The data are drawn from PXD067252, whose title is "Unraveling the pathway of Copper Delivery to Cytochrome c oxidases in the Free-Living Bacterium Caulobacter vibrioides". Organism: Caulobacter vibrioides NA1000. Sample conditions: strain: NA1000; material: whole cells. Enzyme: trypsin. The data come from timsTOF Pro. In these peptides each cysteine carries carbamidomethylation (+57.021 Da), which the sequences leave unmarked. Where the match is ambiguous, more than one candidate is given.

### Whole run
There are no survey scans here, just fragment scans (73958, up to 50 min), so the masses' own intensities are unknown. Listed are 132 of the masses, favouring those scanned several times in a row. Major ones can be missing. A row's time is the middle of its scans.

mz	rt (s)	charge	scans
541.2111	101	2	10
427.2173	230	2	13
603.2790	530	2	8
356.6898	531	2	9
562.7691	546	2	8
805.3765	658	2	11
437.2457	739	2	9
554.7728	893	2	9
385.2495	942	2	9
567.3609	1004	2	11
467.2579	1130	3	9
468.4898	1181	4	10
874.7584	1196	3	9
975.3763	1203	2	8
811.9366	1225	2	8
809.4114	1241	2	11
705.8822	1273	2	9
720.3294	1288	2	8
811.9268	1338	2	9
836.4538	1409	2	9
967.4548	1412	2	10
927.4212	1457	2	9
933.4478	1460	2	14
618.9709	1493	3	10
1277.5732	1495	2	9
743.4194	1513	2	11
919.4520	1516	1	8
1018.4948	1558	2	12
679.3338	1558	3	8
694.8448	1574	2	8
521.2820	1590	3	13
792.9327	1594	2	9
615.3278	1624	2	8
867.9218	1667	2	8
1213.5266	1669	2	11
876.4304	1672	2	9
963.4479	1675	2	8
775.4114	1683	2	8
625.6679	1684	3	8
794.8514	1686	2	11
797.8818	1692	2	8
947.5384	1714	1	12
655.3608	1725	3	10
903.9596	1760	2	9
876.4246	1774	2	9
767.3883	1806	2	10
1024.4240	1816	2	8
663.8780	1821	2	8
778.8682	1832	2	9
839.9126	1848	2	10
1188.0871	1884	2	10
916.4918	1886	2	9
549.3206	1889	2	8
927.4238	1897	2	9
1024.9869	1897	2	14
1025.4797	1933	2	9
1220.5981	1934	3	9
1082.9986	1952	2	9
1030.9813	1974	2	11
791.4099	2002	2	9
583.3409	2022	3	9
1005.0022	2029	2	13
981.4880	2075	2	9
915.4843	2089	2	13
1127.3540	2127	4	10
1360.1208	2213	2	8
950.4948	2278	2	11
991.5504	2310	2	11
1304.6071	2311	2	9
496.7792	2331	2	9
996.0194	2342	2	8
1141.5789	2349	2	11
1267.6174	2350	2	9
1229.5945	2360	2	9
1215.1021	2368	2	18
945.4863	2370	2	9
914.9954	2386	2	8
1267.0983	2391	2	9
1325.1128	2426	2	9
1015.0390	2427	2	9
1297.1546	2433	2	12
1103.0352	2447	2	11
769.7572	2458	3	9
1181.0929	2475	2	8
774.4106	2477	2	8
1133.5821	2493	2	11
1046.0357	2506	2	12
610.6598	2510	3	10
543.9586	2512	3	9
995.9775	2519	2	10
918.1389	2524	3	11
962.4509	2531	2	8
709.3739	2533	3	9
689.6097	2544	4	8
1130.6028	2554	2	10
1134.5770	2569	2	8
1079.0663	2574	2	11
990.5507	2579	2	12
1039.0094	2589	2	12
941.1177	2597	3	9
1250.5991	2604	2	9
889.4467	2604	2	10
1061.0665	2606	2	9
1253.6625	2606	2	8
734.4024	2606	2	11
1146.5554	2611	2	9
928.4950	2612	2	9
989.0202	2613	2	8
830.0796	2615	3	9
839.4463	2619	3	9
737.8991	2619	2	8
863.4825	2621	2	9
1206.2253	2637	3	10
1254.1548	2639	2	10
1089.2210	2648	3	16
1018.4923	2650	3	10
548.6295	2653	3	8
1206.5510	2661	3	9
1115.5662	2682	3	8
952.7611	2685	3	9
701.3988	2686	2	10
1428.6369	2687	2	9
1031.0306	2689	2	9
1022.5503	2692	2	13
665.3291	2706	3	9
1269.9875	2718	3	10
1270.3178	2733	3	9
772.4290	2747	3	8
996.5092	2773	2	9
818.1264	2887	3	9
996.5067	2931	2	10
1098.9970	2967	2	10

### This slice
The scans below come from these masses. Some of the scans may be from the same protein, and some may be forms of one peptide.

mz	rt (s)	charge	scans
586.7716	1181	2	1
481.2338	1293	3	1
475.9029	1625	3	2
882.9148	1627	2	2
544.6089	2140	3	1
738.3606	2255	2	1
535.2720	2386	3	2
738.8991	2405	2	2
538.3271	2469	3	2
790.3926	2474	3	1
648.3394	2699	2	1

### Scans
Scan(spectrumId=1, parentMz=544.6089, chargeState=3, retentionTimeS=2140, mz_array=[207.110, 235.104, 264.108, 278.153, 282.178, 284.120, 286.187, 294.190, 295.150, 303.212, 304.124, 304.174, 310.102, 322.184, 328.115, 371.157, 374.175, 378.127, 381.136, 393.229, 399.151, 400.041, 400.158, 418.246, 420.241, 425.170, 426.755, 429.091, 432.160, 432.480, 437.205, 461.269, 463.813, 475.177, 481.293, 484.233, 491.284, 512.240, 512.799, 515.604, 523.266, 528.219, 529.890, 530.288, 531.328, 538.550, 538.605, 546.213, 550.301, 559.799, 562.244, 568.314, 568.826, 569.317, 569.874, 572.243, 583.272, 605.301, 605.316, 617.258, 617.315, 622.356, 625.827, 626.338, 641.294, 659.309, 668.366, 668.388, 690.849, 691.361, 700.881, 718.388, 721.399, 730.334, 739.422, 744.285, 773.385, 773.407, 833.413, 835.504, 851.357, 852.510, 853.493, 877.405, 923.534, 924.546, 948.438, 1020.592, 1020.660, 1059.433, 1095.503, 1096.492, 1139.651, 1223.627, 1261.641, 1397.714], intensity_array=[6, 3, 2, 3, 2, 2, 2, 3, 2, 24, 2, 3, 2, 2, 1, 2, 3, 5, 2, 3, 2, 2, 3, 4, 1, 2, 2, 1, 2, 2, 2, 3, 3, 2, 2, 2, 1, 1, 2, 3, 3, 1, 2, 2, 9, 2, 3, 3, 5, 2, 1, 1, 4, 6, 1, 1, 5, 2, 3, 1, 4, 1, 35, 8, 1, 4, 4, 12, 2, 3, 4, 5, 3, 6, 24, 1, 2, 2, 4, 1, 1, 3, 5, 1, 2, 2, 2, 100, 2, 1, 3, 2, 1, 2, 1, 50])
Matched peaks: 207.110: a2 | 235.104: b2 | 286.187: y2-NH3 | 303.212: y2 | 328.115: int. DDP | 378.127: int. FDD | 399.151: int. DDPA | 418.246: y3 | 426.755: y7^2 | 531.328: y4 | 538.605: parent-H2O^3 | 559.799: y10-NH3^2 | 568.314: y10^2 | 617.315: y11-NH3^2 | 625.827: y11^2 | 668.388: y5 | 690.849: y12-NH3^2 | 721.399: y6-H2O | 739.422: y6 | 852.510: y7 | 923.534: y8 | 1020.592: y9 | 1397.714: y12
Best match: SFFDDPALAHLDKR (confidence 99%)

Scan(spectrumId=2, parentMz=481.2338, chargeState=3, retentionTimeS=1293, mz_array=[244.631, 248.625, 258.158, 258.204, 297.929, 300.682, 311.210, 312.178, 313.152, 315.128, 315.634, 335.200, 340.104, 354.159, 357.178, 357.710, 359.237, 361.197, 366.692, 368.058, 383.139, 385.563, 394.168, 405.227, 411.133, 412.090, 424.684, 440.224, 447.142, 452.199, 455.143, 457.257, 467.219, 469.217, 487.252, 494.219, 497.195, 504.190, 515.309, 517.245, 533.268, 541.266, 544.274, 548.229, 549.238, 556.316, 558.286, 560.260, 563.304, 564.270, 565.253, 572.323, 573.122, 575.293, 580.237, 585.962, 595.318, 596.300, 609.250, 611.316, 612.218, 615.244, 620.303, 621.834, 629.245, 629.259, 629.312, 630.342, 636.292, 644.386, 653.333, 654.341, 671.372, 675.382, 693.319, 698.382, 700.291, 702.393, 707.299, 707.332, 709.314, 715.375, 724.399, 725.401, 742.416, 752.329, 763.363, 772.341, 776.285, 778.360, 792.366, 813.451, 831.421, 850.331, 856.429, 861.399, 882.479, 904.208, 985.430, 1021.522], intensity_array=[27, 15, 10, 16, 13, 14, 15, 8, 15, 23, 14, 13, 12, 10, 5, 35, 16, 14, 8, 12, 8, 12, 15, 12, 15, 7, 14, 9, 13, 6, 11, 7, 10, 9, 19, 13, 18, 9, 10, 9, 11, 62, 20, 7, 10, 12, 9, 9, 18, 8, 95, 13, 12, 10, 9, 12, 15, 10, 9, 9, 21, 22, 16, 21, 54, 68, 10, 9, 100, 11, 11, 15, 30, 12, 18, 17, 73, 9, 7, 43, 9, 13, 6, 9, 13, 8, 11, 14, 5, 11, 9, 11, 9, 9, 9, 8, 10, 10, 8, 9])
Matched peaks: 258.158: y2-CH4SO | 315.128: y4^2 | 405.227: y3-CH4SO | 452.199: y3-NH3 | 469.217: y3 | 487.252: b4 | 565.253: y4-CH4SO | 612.218: y4-NH3 | 629.259: y4 | 636.292: y5-CH4SO | 654.341: b6-NH3 | 671.372: b6 | 700.291: y5 | 707.332: y6-CH4SO | 724.399: b7-H2O | 742.416: b7 | 813.451: b8
Best match: KKDDLAAACFM(+15.99)R (confidence 90%)

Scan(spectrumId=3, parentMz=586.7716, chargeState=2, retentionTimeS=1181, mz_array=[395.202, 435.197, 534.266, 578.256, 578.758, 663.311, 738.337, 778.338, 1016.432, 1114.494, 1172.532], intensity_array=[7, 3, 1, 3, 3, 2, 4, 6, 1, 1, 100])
Matched peaks: 395.202: y3 | 435.197: b3 | 534.266: b4 | 578.256: parent-NH3^2 | 578.758: parent-NH3^2 M+1 | 663.311: b5 | 738.337: y6 | 778.338: b6 | 1016.432: y8 | 1172.532: parent
Best match: RYDVEDYGR (confidence 99%)

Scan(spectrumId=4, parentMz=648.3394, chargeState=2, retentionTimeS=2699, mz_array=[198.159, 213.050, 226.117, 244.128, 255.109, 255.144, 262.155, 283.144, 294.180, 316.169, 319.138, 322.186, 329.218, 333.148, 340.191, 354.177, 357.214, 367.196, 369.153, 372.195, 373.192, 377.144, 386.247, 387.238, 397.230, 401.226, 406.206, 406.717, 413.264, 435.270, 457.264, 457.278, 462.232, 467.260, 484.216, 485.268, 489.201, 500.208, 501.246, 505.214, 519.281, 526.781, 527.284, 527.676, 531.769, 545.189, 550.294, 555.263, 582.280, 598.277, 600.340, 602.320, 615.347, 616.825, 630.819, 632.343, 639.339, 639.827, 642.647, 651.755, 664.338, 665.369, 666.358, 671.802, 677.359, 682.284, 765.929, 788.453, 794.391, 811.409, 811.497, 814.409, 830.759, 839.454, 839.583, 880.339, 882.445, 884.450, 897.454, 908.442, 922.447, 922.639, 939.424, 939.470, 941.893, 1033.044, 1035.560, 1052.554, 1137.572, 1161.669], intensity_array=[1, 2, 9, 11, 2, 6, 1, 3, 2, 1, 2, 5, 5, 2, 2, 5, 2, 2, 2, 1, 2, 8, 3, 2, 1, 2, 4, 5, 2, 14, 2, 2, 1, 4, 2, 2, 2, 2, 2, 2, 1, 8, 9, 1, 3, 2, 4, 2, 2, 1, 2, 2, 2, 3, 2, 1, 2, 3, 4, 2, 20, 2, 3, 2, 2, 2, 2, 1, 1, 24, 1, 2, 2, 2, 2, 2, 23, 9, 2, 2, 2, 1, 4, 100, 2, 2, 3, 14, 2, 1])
Matched peaks: 226.117: b3-H2O | 244.128: b3 | 322.186: y2 | 329.218: a4 | 357.214: b4 | 377.144: int. FND | 406.206: y6^2 | 435.270: y3 | 457.278: a6 | 467.260: b6-H2O | 485.268: b6 | 526.781: y9^2 | 527.284: y9^2 M+1 | 550.294: y4 | 632.343: b7 | 639.339: parent-H2O^2 | 639.827: parent-NH3^2 | 664.338: y5 | 794.391: y6-NH3 | 811.409: y6 | 882.445: y7 | 922.447: y8-NH3 | 939.470: y8 | 1052.554: y9
Best match: GSVIGAFNDLFR (confidence 99%)

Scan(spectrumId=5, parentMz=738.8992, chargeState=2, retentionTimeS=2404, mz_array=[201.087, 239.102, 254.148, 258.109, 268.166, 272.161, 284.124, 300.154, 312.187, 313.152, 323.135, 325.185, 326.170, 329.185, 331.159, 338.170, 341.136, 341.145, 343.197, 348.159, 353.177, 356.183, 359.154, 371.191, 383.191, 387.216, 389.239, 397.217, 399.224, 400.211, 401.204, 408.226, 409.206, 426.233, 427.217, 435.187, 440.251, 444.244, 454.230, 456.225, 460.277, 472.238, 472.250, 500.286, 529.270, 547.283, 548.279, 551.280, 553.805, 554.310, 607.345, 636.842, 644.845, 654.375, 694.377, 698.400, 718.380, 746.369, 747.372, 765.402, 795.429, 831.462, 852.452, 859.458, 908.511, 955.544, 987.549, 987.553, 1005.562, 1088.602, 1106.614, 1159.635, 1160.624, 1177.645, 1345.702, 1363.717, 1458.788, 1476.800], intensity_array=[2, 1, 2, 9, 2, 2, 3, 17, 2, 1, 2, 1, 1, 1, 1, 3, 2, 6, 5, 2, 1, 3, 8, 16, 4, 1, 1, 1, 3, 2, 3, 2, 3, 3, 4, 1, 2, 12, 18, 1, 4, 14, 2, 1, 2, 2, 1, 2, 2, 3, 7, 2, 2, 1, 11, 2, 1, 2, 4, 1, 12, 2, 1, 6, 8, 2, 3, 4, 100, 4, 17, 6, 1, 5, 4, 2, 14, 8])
Matched peaks: 201.087: int. EA | 258.109: int. GEA | 272.161: a3 | 300.154: b3 | 343.197: a4 | 353.177: b4-H2O | 359.154: int. GEAT | 371.191: b4 | 389.239: y3 | 399.224: int. PLTS | 435.187: int. SFAE | 444.244: a5 | 454.230: b5-H2O | 460.277: y4 | 472.238: b5 | 551.280: b6-H2O | 553.805: y10^2 | 554.310: y10^2 M+1 | 607.345: y5 | 644.845: y12-H2O^2 | 694.377: y6 | 765.402: b8-H2O | 795.429: y7 | 852.452: b9-H2O | 908.511: y8 | 987.549: y9-H2O | 1005.562: y9 | 1088.602: y10-H2O | 1106.614: y10 | 1159.635: y11-H2O | 1160.624: y11-NH3 | 1177.645: y11 | 1345.702: y13-H2O | 1363.717: y13 | 1476.800: parent
Best match: LGEATPLTSFAEIK (confidence 99%)

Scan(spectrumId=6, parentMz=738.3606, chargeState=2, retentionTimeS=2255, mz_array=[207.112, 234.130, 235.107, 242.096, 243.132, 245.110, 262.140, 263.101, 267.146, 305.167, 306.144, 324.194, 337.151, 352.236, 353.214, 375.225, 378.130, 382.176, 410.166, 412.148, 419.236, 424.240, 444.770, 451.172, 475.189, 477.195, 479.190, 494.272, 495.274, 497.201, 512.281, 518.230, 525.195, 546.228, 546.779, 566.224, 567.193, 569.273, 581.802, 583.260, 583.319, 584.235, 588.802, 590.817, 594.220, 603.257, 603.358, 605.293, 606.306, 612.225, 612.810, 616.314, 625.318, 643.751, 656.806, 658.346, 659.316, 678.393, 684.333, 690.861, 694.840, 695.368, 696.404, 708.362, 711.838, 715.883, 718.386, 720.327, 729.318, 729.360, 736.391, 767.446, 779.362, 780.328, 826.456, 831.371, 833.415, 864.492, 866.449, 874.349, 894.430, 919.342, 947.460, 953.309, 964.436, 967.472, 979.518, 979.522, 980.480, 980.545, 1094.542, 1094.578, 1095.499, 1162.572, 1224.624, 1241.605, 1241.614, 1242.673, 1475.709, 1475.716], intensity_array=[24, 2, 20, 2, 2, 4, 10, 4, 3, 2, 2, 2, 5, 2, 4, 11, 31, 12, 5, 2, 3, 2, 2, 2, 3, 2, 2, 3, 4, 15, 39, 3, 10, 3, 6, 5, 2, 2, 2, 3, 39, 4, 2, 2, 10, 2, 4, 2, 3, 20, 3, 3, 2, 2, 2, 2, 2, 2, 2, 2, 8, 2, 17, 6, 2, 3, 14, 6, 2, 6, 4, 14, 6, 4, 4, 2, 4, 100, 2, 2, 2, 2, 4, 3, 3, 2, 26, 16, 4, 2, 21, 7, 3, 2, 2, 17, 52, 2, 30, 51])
Against scan 1, the neutral mass is about 156.10 Da lighter. The peaks in common include scan 1's b2. Moved by the same mass: that scan's y3 to 262.140 (y2 here), y4 to 375.225 (y3 here), y5 to 512.281 (y4 here), y6 to 583.319 (y5 here), y7 to 696.404 (y6 here).
Matched peaks: 207.112: a2 | 235.107: b2 | 245.110: y2-NH3 | 262.140: y2 | 263.101: int. FD | 375.225: y3 | 378.130: int. FDD | 382.176: b3 | 424.240: y8-NH3^2 | 479.190: b4-H2O | 494.272: y4-H2O | 497.201: b4 | 512.281: y4 | 525.195: int. FFDD | 583.319: y5 | 584.235: a5 | 594.220: b5-H2O | 603.358: int. PALAHL | 612.225: b5 | 678.393: y6-H2O | 694.840: y12^2 | 696.404: y6 | 729.360: parent-H2O^2 | 767.446: y7 | 780.328: b7 | 864.492: y8 | 964.436: b9 | 979.522: y9 | 1094.542: y10 | 1241.614: y11 | 1475.716: parent
Best match: SFFDDPALAHLDK (confidence 99%)

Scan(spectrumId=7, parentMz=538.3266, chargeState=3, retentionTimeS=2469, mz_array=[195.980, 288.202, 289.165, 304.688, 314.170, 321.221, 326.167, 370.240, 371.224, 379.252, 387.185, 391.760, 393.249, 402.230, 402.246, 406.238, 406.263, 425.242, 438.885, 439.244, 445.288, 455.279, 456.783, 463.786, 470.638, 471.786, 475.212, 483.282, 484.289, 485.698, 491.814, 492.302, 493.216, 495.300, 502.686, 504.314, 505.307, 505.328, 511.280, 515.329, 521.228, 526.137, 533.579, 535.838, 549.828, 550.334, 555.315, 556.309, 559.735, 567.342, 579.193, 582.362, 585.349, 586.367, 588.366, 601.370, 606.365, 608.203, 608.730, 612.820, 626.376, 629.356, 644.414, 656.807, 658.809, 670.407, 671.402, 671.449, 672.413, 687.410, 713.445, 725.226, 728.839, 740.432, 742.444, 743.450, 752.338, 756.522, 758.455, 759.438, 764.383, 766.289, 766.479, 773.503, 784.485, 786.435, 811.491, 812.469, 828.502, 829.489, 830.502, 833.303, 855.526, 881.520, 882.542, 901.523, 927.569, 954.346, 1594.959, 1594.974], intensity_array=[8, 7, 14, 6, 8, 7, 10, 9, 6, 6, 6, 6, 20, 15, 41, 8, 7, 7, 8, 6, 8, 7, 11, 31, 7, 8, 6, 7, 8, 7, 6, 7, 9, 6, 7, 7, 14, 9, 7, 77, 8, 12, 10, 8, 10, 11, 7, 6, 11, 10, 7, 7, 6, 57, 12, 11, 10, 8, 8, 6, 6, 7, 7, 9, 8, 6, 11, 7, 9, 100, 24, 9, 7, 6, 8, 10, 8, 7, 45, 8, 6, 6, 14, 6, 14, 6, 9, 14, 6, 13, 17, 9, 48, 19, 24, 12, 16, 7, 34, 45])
Matched peaks: 289.165: y2 | 402.246: y3 | 406.238: y8-H2O^2 | 455.279: b9-NH3^2 | 463.786: b9^2 | 505.307: b10-H2O^2 | 515.329: y4 | 549.828: b11^2 | 550.334: b11^2 M+1 | 582.362: b5-H2O | 586.367: y5 | 606.365: b12^2 | 687.410: y6 | 713.445: b6 | 740.432: y7-H2O | 758.455: y7 | 766.479: b7-H2O | 784.485: b7 | 811.491: y8-H2O | 812.469: y8-NH3 | 829.489: y8 | 855.526: b8
Best match: KKETILAAATAILNR (confidence 99%)

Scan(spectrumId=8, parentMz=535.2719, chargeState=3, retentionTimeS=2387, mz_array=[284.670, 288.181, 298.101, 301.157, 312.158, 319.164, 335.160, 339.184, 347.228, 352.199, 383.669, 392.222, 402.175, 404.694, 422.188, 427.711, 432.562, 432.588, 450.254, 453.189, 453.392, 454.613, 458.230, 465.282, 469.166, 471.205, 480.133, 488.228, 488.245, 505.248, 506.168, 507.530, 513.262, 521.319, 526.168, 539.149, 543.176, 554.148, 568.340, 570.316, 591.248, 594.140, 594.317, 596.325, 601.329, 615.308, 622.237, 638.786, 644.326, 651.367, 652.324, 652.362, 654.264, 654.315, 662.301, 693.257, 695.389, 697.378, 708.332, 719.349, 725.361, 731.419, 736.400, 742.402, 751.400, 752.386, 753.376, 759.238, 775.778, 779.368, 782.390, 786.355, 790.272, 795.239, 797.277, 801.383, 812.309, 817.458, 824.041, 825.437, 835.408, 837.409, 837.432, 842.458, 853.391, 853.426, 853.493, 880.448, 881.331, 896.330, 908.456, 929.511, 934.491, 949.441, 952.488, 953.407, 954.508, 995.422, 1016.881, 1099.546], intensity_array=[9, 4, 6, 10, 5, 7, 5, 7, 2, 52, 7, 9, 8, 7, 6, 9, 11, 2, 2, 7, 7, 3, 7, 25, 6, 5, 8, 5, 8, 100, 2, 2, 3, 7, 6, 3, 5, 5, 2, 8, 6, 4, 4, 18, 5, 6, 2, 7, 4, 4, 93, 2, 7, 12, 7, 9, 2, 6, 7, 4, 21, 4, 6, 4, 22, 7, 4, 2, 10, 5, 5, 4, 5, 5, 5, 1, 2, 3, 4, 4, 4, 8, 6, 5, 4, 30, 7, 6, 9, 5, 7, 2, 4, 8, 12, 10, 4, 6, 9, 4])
Matched peaks: 301.157: y3-H2O | 352.199: b3 | 465.282: b4 | 488.228: y4-NH3 | 505.248: y4 | 596.325: b5 | 652.324: y5 | 725.361: b6 | 751.400: y6 | 835.408: b7-H2O | 853.426: b7 | 934.491: b8-H2O | 952.488: b8 | 1099.546: b9
Best match: THLLMEQVFWSGR (confidence 99%)

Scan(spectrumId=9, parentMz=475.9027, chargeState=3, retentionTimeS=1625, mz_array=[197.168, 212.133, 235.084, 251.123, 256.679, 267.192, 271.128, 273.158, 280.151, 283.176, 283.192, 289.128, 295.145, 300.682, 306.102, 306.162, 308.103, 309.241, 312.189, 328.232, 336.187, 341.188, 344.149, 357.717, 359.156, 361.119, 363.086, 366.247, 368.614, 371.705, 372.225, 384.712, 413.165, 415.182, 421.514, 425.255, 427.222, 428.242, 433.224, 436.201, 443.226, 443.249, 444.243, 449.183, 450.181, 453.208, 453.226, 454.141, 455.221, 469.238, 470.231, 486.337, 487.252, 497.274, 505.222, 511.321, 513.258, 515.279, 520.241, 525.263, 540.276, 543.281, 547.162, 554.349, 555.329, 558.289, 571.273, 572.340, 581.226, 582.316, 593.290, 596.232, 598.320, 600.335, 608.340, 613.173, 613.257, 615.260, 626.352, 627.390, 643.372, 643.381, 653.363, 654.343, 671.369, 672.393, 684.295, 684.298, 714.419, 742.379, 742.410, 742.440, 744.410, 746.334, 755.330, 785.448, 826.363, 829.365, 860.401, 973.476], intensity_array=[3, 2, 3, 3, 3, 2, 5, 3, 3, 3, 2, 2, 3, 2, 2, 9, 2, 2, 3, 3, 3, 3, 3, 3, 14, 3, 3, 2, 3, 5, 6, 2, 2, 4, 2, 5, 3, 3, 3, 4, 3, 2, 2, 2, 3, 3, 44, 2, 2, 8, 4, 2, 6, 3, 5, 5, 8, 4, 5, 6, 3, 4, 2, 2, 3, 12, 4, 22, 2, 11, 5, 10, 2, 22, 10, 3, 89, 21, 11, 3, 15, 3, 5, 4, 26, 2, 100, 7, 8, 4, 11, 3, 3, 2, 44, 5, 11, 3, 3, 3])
Against scan 2, the neutral mass is about 15.99 Da lighter. The peaks in common include that scan's b4, b6 and b7. Shifted by that mass: that scan's y3 to 453.226, y4 to 613.257, y5 to 684.295.
Matched peaks: 289.128: y2-NH3 | 306.162: y2 | 308.103: int. CF | 336.187: b6^2 | 359.156: int. KDD | 371.705: b7^2 | 372.225: b3 | 415.182: int. DDLA | 436.201: y3-NH3 | 450.181: int. AACF | 453.226: y3 | 469.238: b4-H2O | 470.231: y8^2 | 487.252: b4 | 572.340: a5 | 582.316: b5-H2O | 596.232: y4-NH3 | 600.335: b5 | 613.257: y4 | 653.363: b6-H2O | 654.343: b6-NH3 | 671.369: b6 | 684.295: y5 | 742.410: b7 | 755.330: y6 | 826.363: y7 | 973.476: b9
Best match: KKDDLAAACFMR (confidence 99%)

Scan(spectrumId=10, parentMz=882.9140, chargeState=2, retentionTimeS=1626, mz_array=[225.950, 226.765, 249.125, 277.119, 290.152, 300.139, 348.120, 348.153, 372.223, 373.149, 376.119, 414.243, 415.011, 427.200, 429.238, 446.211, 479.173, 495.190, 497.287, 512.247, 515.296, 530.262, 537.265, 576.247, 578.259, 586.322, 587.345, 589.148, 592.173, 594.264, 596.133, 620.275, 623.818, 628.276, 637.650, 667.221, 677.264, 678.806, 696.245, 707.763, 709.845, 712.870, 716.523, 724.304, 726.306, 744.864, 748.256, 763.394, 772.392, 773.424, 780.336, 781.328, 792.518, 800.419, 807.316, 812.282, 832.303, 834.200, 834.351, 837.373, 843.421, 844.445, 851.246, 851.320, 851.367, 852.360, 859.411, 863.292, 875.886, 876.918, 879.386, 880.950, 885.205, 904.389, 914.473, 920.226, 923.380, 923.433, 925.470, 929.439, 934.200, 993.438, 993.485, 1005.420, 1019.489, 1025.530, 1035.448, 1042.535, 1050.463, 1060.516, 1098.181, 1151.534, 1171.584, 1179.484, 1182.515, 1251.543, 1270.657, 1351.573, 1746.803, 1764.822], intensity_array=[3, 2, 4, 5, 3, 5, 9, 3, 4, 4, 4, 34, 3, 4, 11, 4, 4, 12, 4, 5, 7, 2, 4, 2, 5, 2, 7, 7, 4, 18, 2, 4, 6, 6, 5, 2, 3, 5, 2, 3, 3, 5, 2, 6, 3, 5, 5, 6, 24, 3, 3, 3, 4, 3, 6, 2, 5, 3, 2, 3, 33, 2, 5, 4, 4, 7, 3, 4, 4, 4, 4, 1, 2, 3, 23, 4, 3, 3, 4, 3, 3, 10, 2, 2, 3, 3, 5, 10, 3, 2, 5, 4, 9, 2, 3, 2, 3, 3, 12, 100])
Matched peaks: 249.125: a2 | 277.119: b2 | 348.153: b3 | 414.243: y4 | 495.190: b4 | 497.287: y5-H2O | 515.296: y5 | 530.262: b5-CH4SO | 576.247: b5-H2O | 586.322: y6 | 594.264: b5 | 744.864: y15^2 | 772.392: y8 | 843.421: y9 | 851.367: b7 | 904.389: b8-H2O | 914.473: y10 | 929.439: b9-CH4SO | 993.438: b9 | 1042.535: y11 | 1050.463: b10 | 1171.584: y12 | 1179.484: b11 | 1270.657: y13 | 1351.573: b13 | 1764.822: parent
Best match: FEAM(+15.99)VEQAAGEATPAAR (confidence 99%)

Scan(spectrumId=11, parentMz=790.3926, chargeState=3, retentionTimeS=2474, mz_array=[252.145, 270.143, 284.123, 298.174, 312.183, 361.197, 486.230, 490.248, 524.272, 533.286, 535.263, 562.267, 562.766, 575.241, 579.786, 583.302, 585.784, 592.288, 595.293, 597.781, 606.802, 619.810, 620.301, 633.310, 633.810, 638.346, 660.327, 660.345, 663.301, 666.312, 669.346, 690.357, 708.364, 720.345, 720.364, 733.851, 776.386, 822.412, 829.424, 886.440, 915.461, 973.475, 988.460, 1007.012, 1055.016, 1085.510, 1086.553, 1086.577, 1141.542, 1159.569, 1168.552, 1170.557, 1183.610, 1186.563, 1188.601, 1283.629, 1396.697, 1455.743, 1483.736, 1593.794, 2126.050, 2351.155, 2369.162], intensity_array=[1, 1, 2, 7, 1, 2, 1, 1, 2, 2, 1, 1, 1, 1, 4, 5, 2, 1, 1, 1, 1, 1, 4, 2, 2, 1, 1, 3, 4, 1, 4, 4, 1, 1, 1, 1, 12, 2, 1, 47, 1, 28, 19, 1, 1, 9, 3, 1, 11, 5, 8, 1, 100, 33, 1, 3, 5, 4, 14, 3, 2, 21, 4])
Matched peaks: 284.123: int. PEG | 298.174: int. PLS | 361.197: y2 | 486.230: b9-NH3^2 | 490.248: y3 | 524.272: int. PLSPE | 535.263: y9-NH3^2 | 575.241: b5-NH3 | 583.302: y10-H2O^2 | 633.310: b12-H2O^2 | 633.810: b12-NH3^2 | 660.345: y5 | 663.301: b6 | 733.851: b14-NH3^2 | 776.386: b7 | 886.440: y7 | 973.475: y8 | 988.460: b9 | 1055.016: y19-NH3^2 | 1085.510: b10 | 1086.553: y9 | 1168.552: b11-H2O | 1183.610: y10 | 1186.563: b11 | 1283.629: b12 | 1396.697: b13 | 1455.743: a14 | 1483.736: b14 | 1593.794: y14 | 2126.050: y19 | 2369.162: parent
Best match: GWNPHALPDPTPLSPEGLEWR (confidence 99%)

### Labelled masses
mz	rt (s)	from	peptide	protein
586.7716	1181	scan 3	RYDVEDYGR	TetR-family transcriptional regulator (A0A0H3CCR9)
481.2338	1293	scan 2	KKDDLAAACFM(+15.99)R	TetR-family transcriptional regulator (A0A0H3CCR9)
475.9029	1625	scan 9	KKDDLAAACFMR	TetR-family transcriptional regulator (A0A0H3CCR9)
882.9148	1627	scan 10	FEAM(+15.99)VEQAAGEATPAAR	TetR-family transcriptional regulator (A0A0H3CCR9)
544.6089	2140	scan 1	SFFDDPALAHLDKR	TetR-family transcriptional regulator (A0A0H3CCR9)
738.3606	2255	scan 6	SFFDDPALAHLDK	TetR-family transcriptional regulator (A0A0H3CCR9)
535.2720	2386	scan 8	THLLMEQVFWSGR	TetR-family transcriptional regulator (A0A0H3CCR9)
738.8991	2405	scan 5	LGEATPLTSFAEIK	TetR-family transcriptional regulator (A0A0H3CCR9)
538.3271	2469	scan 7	KKETILAAATAILNR	TetR-family transcriptional regulator (A0A0H3CCR9)
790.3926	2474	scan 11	GWNPHALPDPTPLSPEGLEWR	TetR-family transcriptional regulator (A0A0H3CCR9)
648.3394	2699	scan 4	GSVIGAFNDLFR	TetR-family transcriptional regulator (A0A0H3CCR9)

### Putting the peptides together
- Scans 1, 2, 3, 4, 5, 6, 7, 8, 9, 10 and 11: 10 peptides of TetR-family transcriptional regulator (CCNA_03296, A0A0H3CCR9). These scans cover residues 20-34, 62-73, 78-94, 111-124, 132-143, 147-160, 166-178, 182-190 and 209-229 of its 411 residues.